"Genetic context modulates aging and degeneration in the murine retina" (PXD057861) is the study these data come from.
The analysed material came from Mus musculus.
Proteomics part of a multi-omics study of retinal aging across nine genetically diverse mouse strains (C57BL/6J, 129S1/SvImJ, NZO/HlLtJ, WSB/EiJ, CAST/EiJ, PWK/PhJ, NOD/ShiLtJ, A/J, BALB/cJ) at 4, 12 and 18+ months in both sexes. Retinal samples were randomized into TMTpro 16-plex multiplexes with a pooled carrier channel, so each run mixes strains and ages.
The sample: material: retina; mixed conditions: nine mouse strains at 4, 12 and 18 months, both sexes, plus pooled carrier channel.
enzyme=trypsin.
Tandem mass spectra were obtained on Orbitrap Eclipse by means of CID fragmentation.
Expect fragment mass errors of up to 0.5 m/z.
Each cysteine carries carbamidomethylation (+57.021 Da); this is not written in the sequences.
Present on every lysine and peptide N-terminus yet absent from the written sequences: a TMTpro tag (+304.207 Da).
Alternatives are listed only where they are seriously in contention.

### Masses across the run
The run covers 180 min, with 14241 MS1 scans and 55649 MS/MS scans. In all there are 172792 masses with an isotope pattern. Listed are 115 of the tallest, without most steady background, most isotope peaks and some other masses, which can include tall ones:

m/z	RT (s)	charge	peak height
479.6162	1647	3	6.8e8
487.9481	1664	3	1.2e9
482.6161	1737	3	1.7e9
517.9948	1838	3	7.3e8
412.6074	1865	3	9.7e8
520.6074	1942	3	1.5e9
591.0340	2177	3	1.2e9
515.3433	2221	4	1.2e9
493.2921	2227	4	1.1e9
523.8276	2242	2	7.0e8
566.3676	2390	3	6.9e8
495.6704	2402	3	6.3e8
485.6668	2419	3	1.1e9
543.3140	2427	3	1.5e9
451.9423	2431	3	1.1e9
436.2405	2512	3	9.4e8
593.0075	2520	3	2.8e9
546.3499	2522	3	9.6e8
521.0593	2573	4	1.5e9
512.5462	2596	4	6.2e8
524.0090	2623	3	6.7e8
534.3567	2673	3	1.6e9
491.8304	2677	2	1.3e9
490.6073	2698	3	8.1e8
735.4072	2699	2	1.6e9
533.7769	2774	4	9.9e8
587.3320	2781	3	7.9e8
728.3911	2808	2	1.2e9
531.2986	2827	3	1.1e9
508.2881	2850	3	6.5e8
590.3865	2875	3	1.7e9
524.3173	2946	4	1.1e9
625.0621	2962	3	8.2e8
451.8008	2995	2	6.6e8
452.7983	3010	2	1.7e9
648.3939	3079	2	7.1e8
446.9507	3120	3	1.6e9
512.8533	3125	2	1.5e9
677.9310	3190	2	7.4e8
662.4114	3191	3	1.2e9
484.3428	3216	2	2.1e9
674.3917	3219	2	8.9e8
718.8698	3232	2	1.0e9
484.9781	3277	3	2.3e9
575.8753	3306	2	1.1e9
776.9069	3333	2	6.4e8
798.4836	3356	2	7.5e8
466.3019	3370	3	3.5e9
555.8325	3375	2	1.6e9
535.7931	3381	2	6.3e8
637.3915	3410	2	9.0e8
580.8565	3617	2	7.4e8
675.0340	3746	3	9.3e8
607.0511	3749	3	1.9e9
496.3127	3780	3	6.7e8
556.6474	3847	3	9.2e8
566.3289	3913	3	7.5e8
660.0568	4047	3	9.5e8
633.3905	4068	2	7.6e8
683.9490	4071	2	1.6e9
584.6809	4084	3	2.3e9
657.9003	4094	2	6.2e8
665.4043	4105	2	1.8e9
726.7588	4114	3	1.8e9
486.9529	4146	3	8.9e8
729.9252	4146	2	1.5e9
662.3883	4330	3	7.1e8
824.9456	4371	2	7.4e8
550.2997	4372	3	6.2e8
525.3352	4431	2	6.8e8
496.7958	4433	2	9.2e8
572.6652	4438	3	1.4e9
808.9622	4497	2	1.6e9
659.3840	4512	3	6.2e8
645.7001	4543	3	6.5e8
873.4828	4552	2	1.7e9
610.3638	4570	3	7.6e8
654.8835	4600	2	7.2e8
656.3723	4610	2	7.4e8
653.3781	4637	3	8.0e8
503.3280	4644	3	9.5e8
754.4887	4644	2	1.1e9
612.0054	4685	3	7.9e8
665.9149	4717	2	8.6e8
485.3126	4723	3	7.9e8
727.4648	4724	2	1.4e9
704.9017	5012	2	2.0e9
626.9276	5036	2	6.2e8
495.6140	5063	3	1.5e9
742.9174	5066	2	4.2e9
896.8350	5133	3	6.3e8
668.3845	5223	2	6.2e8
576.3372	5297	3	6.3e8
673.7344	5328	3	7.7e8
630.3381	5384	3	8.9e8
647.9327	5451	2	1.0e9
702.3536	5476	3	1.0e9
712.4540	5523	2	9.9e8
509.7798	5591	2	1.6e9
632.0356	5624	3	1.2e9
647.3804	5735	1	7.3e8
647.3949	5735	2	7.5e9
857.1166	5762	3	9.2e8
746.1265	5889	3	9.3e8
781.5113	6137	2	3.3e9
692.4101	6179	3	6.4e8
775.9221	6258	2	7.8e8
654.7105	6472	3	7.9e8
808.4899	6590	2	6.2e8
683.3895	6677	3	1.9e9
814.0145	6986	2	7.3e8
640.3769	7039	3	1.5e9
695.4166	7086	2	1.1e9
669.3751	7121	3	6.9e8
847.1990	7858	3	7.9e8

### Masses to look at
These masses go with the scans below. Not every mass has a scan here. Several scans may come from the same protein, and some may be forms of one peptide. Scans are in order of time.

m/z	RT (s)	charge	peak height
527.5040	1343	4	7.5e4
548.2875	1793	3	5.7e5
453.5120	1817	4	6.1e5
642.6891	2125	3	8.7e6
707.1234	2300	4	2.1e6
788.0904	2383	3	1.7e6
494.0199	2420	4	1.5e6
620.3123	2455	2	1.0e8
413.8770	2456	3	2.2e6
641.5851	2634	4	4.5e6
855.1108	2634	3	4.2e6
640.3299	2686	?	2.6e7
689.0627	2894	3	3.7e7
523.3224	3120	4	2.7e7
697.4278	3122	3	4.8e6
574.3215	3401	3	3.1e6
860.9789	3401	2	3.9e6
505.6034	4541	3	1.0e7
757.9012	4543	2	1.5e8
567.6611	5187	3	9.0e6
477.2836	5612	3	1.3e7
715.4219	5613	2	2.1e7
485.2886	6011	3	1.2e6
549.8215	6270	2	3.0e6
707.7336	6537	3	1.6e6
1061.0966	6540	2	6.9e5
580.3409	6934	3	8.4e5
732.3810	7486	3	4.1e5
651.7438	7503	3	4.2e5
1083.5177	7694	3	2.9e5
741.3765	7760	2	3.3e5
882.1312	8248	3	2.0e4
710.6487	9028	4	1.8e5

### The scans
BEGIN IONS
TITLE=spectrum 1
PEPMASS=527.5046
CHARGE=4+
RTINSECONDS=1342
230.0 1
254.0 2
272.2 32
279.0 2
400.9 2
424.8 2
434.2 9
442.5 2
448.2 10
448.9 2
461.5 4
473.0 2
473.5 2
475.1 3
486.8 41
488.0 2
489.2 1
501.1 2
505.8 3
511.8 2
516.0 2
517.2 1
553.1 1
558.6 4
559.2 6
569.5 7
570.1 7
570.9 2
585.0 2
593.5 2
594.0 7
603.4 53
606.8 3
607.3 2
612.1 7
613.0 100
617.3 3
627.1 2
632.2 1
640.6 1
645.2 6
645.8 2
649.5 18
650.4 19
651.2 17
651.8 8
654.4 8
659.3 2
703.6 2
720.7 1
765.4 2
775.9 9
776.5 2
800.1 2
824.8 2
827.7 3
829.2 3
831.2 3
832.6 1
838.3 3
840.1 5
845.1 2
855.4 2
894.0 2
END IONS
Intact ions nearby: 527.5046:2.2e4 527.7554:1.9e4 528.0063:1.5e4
Identified fragments:
272.2  y2
594.0  y9++
448.2  y10+++
486.8  y11+++
434.2  b1
650.4  b3
775.9  b10++
613.0  b12+++
Proposed sequence: ESEDREQEQDREPR, 98%

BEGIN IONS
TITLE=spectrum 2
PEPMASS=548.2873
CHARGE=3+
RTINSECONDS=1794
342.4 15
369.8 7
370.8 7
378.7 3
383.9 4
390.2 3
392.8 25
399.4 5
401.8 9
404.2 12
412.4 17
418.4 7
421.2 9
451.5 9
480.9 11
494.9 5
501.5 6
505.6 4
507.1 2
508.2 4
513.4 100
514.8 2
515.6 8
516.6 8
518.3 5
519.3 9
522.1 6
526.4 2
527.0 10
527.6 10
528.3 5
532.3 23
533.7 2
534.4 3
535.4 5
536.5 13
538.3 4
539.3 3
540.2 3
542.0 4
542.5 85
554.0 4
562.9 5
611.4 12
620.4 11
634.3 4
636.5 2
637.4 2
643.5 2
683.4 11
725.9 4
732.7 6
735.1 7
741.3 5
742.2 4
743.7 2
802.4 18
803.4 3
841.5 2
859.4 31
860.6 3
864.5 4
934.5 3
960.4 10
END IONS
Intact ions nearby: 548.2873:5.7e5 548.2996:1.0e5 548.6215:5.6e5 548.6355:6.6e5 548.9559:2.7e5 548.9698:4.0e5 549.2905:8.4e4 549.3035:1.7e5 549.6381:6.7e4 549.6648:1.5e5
Identified fragments:
404.2  y4
519.3  y5
634.3  y6
802.4  y8
401.8  y8++
859.4  y9
960.4  y10
480.9  y10++
418.4  b1
683.4  b3
342.4  b3++
841.5  b5
562.9  b8++
620.4  b9++
611.4  b9-H2O++
392.8  b4++ or y8-H2O++
421.2  b5++ or y9-H2O++
542.5  prec-H2O+++
803.4  y8 13C
860.6  y9 13C
Proposed sequence: LQHTGPADDGATR, 99%

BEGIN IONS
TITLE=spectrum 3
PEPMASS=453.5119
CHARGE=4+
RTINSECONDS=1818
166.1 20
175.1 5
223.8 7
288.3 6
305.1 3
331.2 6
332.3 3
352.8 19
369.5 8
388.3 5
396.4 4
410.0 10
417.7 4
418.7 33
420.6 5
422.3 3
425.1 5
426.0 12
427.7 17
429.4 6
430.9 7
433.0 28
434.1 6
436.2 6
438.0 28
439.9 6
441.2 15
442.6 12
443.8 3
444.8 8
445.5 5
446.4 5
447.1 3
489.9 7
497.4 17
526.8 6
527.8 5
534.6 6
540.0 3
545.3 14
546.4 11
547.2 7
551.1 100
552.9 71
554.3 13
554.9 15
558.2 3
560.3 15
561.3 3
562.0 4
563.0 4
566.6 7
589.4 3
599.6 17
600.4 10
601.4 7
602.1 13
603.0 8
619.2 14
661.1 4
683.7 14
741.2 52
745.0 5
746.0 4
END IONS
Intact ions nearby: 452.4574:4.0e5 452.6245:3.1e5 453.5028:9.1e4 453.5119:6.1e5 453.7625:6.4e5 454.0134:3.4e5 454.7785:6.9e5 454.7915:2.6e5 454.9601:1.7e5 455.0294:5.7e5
Identified fragments:
175.1  y1
331.2  y2
166.1  y2++
288.3  y4++
352.8  y5++
369.5  b1++
426.0  b2++
554.3  b4++
619.2  b5++
683.7  b6++
741.2  b7++
Proposed sequence: KLQEEEDRR, 99%

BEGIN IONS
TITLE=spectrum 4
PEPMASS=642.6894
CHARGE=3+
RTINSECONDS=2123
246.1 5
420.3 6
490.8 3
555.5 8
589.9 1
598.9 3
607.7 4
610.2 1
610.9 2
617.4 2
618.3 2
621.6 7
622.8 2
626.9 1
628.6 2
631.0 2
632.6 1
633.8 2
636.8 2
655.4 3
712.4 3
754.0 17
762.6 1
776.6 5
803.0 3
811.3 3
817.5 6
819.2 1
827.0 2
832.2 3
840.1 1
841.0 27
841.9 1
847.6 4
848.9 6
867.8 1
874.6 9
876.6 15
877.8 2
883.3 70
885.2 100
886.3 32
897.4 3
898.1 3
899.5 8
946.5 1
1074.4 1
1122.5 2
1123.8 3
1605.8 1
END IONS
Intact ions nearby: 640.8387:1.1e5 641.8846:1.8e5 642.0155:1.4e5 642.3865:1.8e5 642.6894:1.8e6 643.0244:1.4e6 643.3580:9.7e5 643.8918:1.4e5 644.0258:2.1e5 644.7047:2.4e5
Identified fragments:
246.1  y2
617.4  y5
817.5  y7
946.5  y8
754.0  y10++
420.3  b1
490.8  b3++
555.5  b4++
598.9  b5++
655.4  b6++
776.6  b8++
841.0  b9++
876.6  b10++
832.2  b9-H2O++
Proposed sequence: DKQESLNQEAR, 99%

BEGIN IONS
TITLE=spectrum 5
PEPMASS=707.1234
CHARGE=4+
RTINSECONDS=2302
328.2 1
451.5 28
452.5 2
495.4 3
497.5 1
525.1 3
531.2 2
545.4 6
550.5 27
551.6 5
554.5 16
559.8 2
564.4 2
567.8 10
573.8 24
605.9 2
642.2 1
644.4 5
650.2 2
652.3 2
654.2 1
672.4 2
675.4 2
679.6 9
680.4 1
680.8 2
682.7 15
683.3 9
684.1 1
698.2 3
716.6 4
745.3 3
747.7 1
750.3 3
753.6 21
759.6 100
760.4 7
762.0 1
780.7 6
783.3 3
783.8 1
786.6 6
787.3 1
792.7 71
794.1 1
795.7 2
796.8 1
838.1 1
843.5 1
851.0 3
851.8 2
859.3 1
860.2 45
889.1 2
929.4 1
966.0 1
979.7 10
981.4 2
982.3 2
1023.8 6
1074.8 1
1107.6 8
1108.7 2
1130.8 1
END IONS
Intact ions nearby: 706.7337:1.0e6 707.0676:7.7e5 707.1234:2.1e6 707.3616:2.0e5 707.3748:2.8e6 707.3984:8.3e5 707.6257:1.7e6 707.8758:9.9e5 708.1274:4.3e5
Identified fragments:
451.5  y1
550.5  y2
679.6  y3
780.7  y4
1107.6  y7
554.5  y7++
495.4  b3++
860.2  b10++
573.8  b10+++
1023.8  b13++
759.6  b15+++
792.7  b16+++
851.0  b10-H2O++
452.5  y1 13C
551.6  y2 13C
680.4  y3 13C
1108.7  y7 13C
Proposed sequence: DKHEGQGETQPDDTEVK, 99%

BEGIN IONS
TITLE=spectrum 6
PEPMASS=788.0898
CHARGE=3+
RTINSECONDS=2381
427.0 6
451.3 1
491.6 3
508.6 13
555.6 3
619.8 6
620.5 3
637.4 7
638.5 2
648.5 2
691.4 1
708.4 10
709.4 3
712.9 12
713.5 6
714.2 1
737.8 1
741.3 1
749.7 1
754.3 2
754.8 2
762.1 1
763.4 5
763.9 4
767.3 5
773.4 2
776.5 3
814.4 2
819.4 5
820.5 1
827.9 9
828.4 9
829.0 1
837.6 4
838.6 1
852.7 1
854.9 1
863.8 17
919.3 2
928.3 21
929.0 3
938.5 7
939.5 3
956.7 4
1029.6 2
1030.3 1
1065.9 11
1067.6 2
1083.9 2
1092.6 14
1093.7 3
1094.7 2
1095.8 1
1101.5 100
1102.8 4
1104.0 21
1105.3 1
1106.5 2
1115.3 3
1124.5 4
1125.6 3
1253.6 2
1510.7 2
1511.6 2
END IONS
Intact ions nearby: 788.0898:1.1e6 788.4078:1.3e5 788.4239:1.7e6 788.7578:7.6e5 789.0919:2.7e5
Identified fragments:
508.6  y2
637.4  y3
708.4  y4
837.6  y5
938.5  y6
1067.6  y7
1124.5  y8
427.0  b2++
555.6  b4++
619.8  b5++
648.5  b6++
712.9  b7++
763.4  b8++
827.9  b9++
863.8  b10++
928.3  b11++
956.7  b12++
1092.6  b4-NH3
638.5  y3 13C
709.4  y4 13C
838.6  y5 13C
939.5  y6 13C
1093.7  b4-NH3 13C
1125.6  y8 13C
Proposed sequence: KDEQEGETEAEGK, 99%

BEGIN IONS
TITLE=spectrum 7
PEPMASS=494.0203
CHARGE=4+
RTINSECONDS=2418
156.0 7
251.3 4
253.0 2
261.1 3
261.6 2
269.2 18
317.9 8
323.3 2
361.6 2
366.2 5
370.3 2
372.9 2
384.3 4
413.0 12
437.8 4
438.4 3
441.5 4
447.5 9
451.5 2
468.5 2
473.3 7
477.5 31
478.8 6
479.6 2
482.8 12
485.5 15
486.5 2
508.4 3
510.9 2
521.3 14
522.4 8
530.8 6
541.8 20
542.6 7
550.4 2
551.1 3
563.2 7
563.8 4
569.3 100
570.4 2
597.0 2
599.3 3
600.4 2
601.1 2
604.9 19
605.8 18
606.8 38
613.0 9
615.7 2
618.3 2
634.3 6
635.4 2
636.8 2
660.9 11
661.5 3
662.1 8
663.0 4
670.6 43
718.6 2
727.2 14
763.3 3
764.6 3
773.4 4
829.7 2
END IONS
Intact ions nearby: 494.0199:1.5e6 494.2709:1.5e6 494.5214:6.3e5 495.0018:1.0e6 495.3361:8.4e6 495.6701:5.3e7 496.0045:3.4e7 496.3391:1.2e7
Identified fragments:
156.0  y1
269.2  y2
384.3  y3
521.3  y4
634.3  y5
317.9  y5++
763.3  y6
413.0  b2++
477.5  b3++
541.8  b4++
670.6  b6++
727.2  b7++
569.3  b9+++
606.8  b10+++
251.3  y2-H2O
366.2  y3-H2O
635.4  y5 13C
Proposed sequence: SKEEQELHDIH, 99%

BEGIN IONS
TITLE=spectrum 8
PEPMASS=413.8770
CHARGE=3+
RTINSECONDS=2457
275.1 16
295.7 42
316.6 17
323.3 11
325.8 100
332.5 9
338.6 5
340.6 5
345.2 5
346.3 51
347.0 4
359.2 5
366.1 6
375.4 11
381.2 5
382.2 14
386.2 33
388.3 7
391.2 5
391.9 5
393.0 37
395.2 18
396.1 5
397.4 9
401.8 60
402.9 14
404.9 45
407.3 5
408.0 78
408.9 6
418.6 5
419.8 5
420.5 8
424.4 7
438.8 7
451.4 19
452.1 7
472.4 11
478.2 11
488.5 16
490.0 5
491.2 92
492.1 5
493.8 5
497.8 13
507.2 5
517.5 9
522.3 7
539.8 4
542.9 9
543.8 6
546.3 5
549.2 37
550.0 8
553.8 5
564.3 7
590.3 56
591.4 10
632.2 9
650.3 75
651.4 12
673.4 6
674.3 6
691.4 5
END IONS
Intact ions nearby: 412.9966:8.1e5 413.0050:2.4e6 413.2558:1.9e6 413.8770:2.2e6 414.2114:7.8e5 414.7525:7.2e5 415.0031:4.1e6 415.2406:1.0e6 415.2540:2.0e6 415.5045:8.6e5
Identified fragments:
386.2  y3
549.2  y4
275.1  y4++
650.3  y5
325.8  y5++
375.4  y6++
491.2  b2
590.3  b3
691.4  b4
346.3  b4++
478.2  b6++
542.9  b7++
632.2  y5-H2O
316.6  y5-H2O++
408.0  prec-H2O+++
492.1  b2 13C
550.0  y4 13C
591.4  b3 13C
651.4  y5 13C
Proposed sequence: DAVTYTEH, 95%

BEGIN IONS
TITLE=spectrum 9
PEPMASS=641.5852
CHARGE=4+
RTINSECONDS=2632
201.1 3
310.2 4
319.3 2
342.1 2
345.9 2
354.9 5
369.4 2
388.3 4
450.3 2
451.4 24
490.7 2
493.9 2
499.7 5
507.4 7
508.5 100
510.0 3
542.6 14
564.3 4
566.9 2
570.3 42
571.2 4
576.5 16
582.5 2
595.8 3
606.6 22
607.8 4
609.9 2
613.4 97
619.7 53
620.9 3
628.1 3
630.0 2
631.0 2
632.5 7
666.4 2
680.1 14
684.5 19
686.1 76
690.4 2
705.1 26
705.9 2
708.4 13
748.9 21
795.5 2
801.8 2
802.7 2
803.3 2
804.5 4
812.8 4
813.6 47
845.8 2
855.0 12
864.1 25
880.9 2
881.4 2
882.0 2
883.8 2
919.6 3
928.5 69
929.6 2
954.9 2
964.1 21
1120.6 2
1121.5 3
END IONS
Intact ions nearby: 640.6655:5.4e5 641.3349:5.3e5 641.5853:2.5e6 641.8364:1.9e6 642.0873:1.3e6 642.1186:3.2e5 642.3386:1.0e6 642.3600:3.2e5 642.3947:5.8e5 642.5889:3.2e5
Identified fragments:
451.4  y1
508.5  y2
319.3  y3++
708.4  y4
354.9  y4++
684.5  b6++
748.9  b7++
813.6  b8++
864.1  b9++
928.5  b10++
964.1  b11++
855.0  b9-H2O++
Proposed sequence: KEDEQEEETEAEGK, 99%

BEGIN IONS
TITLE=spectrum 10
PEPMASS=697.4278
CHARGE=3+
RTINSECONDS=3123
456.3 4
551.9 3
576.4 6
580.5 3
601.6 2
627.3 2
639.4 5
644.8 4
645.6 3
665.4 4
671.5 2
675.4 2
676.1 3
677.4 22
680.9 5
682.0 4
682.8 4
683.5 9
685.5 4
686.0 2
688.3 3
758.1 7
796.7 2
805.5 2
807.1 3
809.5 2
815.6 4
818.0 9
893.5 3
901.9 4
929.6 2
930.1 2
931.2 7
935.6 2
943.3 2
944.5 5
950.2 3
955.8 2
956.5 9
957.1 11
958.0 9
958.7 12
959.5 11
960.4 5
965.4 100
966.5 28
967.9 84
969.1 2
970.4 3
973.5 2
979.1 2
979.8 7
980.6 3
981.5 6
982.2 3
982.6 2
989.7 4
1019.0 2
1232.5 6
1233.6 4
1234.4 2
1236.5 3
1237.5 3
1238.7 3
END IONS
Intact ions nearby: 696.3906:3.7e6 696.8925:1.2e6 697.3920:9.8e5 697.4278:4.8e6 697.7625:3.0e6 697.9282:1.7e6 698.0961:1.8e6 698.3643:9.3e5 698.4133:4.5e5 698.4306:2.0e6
Identified fragments:
456.3  y4
989.7  y6
580.5  y8++
758.1  y11++
815.6  y12++
576.4  b2
818.0  b9++
958.7  b12++
Proposed sequence: RDNIQGITKPAIR, 90%

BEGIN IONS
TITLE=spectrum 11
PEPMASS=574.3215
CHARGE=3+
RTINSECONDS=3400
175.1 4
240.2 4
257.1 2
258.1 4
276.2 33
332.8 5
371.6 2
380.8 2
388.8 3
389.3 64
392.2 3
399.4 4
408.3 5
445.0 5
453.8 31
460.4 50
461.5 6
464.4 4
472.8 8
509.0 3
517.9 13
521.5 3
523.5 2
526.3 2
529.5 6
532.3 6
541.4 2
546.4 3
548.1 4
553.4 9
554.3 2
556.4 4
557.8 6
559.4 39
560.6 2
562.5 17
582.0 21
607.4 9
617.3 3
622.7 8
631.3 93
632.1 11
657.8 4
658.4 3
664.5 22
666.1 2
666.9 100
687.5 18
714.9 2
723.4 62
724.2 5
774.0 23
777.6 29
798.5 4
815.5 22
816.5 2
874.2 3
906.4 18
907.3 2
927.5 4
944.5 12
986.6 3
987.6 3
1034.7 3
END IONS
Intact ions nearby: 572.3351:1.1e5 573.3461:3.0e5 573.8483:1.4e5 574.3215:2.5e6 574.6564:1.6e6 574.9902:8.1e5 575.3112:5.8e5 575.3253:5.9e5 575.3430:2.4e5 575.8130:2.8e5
Identified fragments:
276.2  y2
389.3  y3
460.4  y4
559.4  y5
687.5  y6
815.5  y7
408.3  y7++
944.5  y8
472.8  y8++
529.5  y9++
392.2  b1
607.4  b3
664.5  b4
777.6  b5
906.4  b6
453.8  b6++
1034.7  b7
517.9  b7++
582.0  b8++
631.3  b9++
666.9  b10++
723.4  b11++
774.0  b12++
541.4  y5-H2O
798.5  y7-NH3
461.5  y4 13C
560.6  y5 13C
816.5  y7 13C
907.3  b6 13C
Proposed sequence: SSQGLEQQVAITR, 99%

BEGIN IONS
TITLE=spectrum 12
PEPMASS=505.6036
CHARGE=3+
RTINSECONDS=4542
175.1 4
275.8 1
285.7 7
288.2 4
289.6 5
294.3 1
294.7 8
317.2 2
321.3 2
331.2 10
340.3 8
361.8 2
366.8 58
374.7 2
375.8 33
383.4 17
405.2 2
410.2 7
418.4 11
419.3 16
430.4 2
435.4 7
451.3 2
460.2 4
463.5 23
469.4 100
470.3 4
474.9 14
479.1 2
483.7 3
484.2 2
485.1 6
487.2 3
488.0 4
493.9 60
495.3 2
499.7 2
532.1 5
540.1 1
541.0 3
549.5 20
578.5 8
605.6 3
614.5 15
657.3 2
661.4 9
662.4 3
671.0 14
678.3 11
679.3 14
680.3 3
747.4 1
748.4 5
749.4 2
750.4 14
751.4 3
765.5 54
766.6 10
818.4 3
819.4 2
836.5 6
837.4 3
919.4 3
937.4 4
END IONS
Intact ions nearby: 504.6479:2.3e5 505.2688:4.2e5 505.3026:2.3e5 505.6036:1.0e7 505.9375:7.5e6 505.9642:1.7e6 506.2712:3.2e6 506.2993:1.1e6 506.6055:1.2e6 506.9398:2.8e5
Identified fragments:
175.1  y1
288.2  y2
435.4  y3
678.3  y5
765.5  y6
383.4  y6++
836.5  y7
469.4  y8++
418.4  b1
578.5  b2
679.3  b3
750.4  b4
375.8  b4++
614.5  b8++
671.0  b9++
474.9  b6-H2O++
549.5  y4 or y9++
661.4  b3-H2O or y5-NH3
680.3  b3 13C
751.4  b4 13C
766.6  y6 13C
Proposed sequence: ICTASENFLR, 99%

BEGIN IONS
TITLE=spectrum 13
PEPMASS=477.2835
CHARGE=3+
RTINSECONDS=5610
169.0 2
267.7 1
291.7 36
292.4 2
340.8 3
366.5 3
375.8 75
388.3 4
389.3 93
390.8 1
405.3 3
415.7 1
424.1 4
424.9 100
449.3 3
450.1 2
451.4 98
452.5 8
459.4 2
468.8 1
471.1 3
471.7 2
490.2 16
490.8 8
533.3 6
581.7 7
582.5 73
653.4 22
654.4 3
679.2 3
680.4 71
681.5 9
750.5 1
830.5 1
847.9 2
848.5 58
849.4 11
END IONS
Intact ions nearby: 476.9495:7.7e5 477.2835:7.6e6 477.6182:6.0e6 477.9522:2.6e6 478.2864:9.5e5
Identified fragments:
451.4  y1
582.5  y2
291.7  y2++
653.4  y3
750.5  y4
375.8  y4++
449.3  y5++
533.3  b2
680.4  b3
340.8  b3++
389.3  b4++
848.5  b5
424.9  b5++
490.2  b6++
452.5  y1 13C
654.4  y3 13C
681.5  b3 13C
849.4  b5 13C
Proposed sequence: LDFPAMK, 99%

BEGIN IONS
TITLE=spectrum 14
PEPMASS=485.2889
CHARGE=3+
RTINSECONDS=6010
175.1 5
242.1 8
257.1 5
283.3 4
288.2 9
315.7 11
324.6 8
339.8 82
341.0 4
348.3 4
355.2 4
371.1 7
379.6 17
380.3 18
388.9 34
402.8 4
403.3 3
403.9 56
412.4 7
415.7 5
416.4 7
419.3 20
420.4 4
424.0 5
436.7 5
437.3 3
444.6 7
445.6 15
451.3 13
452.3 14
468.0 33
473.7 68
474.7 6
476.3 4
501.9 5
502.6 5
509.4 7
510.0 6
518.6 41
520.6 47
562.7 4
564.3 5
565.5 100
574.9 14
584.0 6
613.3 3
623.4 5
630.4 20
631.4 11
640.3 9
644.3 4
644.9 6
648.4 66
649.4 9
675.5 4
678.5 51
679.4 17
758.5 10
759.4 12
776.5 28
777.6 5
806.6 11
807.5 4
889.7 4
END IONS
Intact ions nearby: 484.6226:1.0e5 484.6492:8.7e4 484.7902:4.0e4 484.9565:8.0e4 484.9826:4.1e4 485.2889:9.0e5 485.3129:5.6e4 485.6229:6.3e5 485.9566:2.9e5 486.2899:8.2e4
Identified fragments:
288.2  y2
419.3  y3
648.4  y5
324.6  y5++
776.5  y6
388.9  y6++
445.6  y7++
501.9  y8++
452.3  b1
565.5  b2
678.5  b3
339.8  b3++
806.6  b4
403.9  b4++
468.0  b5++
518.6  b6++
584.0  b7++
640.3  b8++
630.4  y5-H2O
315.7  y5-H2O++
758.5  y6-H2O
759.4  y6-NH3
574.9  b7-H2O++
420.4  y3 13C
631.4  y5-H2O 13C
649.4  y5 13C
679.4  b3 13C
777.6  y6 13C
807.5  b4 13C
Proposed sequence: FLLQQTMLR, 99%

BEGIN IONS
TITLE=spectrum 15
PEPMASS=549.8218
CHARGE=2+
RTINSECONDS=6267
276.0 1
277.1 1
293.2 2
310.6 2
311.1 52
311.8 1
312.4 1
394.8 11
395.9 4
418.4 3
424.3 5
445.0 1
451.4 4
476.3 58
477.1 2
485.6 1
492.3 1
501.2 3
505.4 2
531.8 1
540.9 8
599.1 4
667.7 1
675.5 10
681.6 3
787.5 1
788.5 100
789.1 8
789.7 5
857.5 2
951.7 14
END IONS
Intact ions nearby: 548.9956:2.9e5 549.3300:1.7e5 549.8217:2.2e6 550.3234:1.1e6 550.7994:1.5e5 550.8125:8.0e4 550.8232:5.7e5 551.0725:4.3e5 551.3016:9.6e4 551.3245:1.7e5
Identified fragments:
311.1  y2
424.3  y3
681.6  y6
418.4  b1
505.4  b2
675.5  b4
788.5  b5
951.7  b6
293.2  y2-H2O
540.9  prec-H2O++
Proposed sequence: ISGLIYE, 98%

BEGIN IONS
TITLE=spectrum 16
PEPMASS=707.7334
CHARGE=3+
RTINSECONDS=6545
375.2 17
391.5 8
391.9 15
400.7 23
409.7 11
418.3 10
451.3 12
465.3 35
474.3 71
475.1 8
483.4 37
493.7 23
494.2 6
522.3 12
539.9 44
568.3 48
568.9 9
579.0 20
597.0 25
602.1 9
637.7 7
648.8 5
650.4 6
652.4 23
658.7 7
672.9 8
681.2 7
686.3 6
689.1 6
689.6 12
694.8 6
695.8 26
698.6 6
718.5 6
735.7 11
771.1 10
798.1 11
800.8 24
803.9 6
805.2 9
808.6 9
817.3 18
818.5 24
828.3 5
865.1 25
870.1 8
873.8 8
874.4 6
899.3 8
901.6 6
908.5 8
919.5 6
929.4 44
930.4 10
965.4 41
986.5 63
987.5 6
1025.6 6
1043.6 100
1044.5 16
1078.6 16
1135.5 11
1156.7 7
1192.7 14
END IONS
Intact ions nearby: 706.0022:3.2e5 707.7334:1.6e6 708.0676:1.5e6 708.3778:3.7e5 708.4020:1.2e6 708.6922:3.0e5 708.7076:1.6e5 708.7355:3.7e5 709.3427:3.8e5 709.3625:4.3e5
Identified fragments:
375.2  y3
929.4  y8
465.3  y8++
986.5  y9
493.7  y9++
1043.6  y10
522.3  y10++
1156.7  y11
579.0  y11++
652.4  y12++
803.9  y15++
418.3  b1
818.5  b5
483.4  b6++
1078.6  b7
539.9  b7++
568.3  b8++
1192.7  b9
597.0  b9++
817.3  b13++
686.3  y6-NH3
1025.6  y10-H2O
808.6  b13-H2O++
865.1  b14-H2O++
908.5  b15-H2O++
965.4  b6 or b16-H2O++
930.4  y8 13C
987.5  y9 13C
1044.5  y10 13C
Proposed sequence: LPTTTFIGGPENTLSLR, 99%

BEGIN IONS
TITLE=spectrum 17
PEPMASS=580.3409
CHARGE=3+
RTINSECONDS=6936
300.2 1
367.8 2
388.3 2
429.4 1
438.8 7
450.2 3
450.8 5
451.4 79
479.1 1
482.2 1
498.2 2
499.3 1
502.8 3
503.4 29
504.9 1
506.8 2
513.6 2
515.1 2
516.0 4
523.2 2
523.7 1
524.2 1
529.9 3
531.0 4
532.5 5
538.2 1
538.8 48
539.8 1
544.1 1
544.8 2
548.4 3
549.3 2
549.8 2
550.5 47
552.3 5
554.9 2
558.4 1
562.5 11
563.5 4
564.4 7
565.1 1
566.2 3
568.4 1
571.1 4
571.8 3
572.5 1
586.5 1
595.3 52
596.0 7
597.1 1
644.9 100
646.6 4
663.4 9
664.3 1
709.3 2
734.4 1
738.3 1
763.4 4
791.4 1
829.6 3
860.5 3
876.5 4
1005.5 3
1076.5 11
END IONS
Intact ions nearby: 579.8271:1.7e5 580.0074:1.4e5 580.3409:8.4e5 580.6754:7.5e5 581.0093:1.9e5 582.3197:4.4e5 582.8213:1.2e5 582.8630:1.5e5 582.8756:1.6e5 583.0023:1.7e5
Identified fragments:
451.4  y1
550.5  y2
663.4  y3
763.4  b4
876.5  b5
438.8  b5++
1005.5  b6
503.4  b6++
1076.5  b7
538.8  b7++
595.3  b8++
644.9  b9++
529.9  b7-H2O++
664.3  y3 13C
Proposed sequence: DLDDLEALVK, 99%

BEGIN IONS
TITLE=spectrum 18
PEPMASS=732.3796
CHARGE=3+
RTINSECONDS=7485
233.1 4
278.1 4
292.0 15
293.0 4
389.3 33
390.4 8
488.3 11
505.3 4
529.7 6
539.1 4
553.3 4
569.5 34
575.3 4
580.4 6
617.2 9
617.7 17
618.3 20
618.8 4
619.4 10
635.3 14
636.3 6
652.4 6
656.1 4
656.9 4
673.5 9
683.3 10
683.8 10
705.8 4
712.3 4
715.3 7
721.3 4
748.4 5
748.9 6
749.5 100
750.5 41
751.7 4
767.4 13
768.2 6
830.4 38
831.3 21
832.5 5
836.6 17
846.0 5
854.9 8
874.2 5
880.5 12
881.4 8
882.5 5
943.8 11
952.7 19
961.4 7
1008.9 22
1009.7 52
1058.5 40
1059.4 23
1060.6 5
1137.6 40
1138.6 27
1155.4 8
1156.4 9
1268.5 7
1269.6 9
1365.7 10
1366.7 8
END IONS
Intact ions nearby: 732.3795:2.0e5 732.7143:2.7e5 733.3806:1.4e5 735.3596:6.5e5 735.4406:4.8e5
Identified fragments:
292.0  y2
488.3  y4
575.3  y5
830.4  y8
961.4  y9
1058.5  y10
749.5  b4
1137.6  b7
569.5  b7++
617.7  b8++
1365.7  b9
683.3  b9++
767.4  b11++
854.9  b13++
952.7  b15++
1008.9  b16++
943.8  b15-H2O++
750.5  b4 13C
831.3  y8 13C
1059.4  y10 13C
1138.6  b7 13C
1366.7  b9 13C
Proposed sequence: VMTIPYQPMPASSPVIC, 99%

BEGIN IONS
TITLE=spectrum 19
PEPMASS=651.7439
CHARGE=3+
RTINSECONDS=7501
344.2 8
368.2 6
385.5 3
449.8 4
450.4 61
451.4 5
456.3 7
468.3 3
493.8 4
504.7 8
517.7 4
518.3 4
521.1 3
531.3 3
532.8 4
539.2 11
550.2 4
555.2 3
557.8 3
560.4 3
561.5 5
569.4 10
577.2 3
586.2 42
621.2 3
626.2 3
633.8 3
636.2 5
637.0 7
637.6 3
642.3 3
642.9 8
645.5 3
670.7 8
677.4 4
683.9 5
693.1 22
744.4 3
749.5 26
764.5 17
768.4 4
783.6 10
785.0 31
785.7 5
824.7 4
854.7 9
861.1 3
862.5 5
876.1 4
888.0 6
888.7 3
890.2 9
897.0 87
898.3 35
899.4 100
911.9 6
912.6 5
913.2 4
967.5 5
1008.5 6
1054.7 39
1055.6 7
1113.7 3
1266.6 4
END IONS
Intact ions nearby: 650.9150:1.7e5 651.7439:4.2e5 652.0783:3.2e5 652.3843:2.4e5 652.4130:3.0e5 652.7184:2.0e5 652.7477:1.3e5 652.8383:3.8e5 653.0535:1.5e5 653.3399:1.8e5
Identified fragments:
385.5  y3
456.3  y4
569.4  y5
783.6  y7
854.7  y8
1054.7  y10
531.3  b2
899.4  b5
450.4  b5++
586.2  b8++
693.1  b10++
749.5  b11++
785.0  b12++
890.2  b14++
670.7  b3-NH3
1055.6  y10 13C
Proposed sequence: LLRPDSLATLLAPLR, 99%

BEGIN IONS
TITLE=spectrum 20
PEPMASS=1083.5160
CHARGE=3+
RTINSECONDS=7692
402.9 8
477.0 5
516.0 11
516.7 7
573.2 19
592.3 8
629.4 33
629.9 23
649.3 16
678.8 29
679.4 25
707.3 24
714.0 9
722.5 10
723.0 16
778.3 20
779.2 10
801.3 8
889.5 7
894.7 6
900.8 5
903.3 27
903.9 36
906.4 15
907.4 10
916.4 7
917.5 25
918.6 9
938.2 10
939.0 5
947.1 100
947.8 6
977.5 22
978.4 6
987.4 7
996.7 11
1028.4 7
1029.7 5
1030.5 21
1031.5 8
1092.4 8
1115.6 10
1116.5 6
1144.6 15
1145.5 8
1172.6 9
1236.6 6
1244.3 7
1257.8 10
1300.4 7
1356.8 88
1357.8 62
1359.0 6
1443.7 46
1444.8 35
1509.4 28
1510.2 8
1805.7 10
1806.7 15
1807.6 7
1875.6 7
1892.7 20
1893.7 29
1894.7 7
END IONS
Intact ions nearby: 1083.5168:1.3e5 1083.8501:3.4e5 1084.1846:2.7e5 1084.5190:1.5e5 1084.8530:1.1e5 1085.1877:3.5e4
Identified fragments:
649.3  y6
778.3  y7
906.4  y8
977.5  y9
1092.4  y10
1805.7  y16
903.3  y16++
1892.7  y17
947.1  y17++
996.7  y18++
707.3  b4
917.5  b6
1030.5  b7
516.0  b7++
1144.6  b8
1257.8  b9
629.4  b9++
1356.8  b10
678.8  b10++
722.5  b11++
1029.7  b16++
1236.6  b20++
1509.4  b25++
987.4  y18-H2O++
1443.7  b11 or b24++
779.2  y7 13C
907.4  y8 13C
918.6  b6 13C
978.4  y9 13C
1031.5  b7 13C
1145.5  b8 13C
1357.8  b10 13C
Proposed sequence: ASEDPLLNLVSPLDCEVDAQEGDNMGR, 99%

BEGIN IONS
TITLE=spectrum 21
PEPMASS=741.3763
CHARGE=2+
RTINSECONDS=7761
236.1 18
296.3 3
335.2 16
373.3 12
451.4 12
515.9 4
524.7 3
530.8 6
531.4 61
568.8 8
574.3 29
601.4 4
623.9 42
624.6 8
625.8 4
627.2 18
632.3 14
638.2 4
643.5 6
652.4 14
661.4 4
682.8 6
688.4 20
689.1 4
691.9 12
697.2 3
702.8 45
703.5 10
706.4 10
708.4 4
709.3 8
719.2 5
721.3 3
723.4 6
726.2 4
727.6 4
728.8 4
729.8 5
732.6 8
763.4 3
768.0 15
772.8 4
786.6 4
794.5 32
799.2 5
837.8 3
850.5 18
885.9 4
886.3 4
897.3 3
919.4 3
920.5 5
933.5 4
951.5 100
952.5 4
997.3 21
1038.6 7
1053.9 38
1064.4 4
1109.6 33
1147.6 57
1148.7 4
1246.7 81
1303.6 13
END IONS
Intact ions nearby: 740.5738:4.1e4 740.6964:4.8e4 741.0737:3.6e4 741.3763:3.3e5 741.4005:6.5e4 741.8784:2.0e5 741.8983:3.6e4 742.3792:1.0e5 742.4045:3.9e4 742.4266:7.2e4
Identified fragments:
236.1  y2
335.2  y3
531.4  y5
632.3  y6
763.4  y7
1064.4  y9
850.5  b4
951.5  b5
1147.6  b7
1246.7  b8
1303.6  b9
933.5  b5-H2O
952.5  b5 13C
1148.7  b7 13C
Proposed sequence: IWDMTPVVGC, 99%

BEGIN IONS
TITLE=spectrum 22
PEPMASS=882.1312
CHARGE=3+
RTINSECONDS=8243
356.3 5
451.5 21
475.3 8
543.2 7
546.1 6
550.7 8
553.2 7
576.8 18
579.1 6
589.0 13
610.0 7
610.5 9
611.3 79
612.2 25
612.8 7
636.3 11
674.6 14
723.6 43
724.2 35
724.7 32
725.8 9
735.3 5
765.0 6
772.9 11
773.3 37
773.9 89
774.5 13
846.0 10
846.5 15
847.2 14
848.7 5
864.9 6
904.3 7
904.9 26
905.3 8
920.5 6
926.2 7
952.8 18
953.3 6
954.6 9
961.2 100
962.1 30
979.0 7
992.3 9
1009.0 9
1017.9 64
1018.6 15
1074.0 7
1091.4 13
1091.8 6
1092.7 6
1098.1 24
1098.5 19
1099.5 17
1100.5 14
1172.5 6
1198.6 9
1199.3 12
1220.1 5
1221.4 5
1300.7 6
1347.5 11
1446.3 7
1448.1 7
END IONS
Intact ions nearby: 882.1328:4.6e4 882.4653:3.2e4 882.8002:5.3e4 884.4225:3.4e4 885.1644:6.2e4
Identified fragments:
611.3  y2
1198.6  y7
1091.8  y16++
992.3  b7
1091.4  b8
610.5  b9++
1347.5  b10
674.6  b10++
723.6  b11++
773.9  b12++
847.2  b13++
904.9  b14++
961.2  b15++
1017.9  b16++
612.2  y2 13C
Proposed sequence: ASSPDDDVQQVVFDLICK, 99%

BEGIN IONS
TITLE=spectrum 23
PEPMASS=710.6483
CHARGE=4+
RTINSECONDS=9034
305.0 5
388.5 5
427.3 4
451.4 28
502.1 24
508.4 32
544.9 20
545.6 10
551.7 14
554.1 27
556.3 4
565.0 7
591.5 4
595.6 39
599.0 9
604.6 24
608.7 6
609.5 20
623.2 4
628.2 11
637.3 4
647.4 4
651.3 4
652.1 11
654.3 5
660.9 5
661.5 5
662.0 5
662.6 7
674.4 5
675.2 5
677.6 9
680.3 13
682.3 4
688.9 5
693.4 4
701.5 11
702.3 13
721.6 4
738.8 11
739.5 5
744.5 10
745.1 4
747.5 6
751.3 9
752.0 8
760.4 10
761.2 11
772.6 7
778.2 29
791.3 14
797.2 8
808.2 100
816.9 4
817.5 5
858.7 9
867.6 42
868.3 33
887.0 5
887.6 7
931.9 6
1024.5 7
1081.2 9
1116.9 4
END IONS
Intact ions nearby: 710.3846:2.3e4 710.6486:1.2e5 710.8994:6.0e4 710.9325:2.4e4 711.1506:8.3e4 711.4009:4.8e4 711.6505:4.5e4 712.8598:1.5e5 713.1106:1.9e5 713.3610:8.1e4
Identified fragments:
451.4  y1
508.4  y2
609.5  y3
680.3  y4
554.1  y9++
604.6  y10++
660.9  y11++
661.5  b4
502.1  b7++
760.4  b12++
867.6  b14++
591.5  y3-H2O
652.1  y11-H2O++
808.2  b13-H2O++
858.7  b14-H2O++
Proposed sequence: DLGADIIVDMATLTGAQGIATGK, 90%

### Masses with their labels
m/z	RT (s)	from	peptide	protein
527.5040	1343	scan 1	ESEDREQEQDREPR	Prpf40b
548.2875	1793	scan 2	LQHTGPADDGATR	Pkp4
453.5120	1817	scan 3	KLQEEEDRR	Mindy2
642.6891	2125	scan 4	DKQESLNQEAR	Slc24a1
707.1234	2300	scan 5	DKHEGQGETQPDDTEVK	Slc24a1
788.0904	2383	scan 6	KDEQEGETEAEGK	Slc24a1
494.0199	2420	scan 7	SKEEQELHDIH	Gpm6a
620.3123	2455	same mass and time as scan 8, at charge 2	DAVTYTEH	H4c1
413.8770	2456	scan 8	DAVTYTEH	H4c1
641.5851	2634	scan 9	KEDEQEEETEAEGK	Slc24a1
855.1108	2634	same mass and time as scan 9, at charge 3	KEDEQEEETEAEGK	Slc24a1
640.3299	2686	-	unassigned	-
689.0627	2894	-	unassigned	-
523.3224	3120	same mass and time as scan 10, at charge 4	RDNIQGITKPAIR	H4c1
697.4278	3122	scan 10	RDNIQGITKPAIR	H4c1
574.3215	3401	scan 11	SSQGLEQQVAITR	Ogdhl
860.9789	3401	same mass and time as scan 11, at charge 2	SSQGLEQQVAITR	Ogdhl
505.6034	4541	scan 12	ICTASENFLR	Gpm6a
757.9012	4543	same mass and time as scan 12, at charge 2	ICTASENFLR	Gpm6a
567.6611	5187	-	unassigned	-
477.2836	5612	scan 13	LDFPAMK	Glo1
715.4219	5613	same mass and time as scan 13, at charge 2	LDFPAMK	Glo1
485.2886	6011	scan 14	FLLQQTMLR	Glo1
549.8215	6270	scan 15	ISGLIYE	H4c1
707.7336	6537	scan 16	LPTTTFIGGPENTLSLR	Ogdhl
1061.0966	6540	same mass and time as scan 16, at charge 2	LPTTTFIGGPENTLSLR	Ogdhl
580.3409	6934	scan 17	DLDDLEALVK	Prpf40b
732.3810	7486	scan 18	VMTIPYQPMPASSPVIC	Pcbp1
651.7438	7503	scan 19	LLRPDSLATLLAPLR	Lactbl1
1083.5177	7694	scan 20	ASEDPLLNLVSPLDCEVDAQEGDNMGR	Npepl1
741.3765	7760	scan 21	IWDMTPVVGC	Wdfy1
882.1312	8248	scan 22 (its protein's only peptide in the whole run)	ASSPDDDVQQVVFDLICK	Dop1a (rests on one peptide)
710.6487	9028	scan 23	DLGADIIVDMATLTGAQGIATGK	Npepl1

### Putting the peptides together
- Scans 1 and 17: 2 peptides of Pre-mRNA-processing factor 40 homolog B (Prpf40b, Q80W14). These scans cover residues 166-175 and 810-823 of its 870 residues.
- Scans 4, 5, 6 and 9: 4 peptides of Sodium/potassium/calcium exchanger 1 (Slc24a1, Q91WD8). These scans cover residues 657-667, 749-762, 787-799 and 850-866 of its 1130 residues.
- Scans 7 and 12: 2 peptides of Neuronal membrane glycoprotein M6-a (Gpm6a, P35802). These scans cover residues 191-200 and 256-266 of its 278 residues.
- Scans 8, 10 and 15: 3 peptides of Histone H4 (H4c1, P62806). These scans cover residues 24-36, 47-53 and 69-76 of its 103 residues.
- Scans 11 and 16: 2 peptides of 2-oxoglutarate dehydrogenase-like, mitochondrial (Ogdhl, B2RXT3). These scans cover residues 175-191 and 903-915 of its 1010 residues.
- Scans 13 and 14: 2 peptides of Lactoylglutathione lyase (Glo1, Q9CPU0). These scans cover residues 30-38 and 61-67 of its 184 residues.
- Scans 20 and 23: 2 peptides of Probable aminopeptidase NPEPL1 (Npepl1, Q6NSR8). These scans cover residues 359-381 and 490-516 of its 524 residues.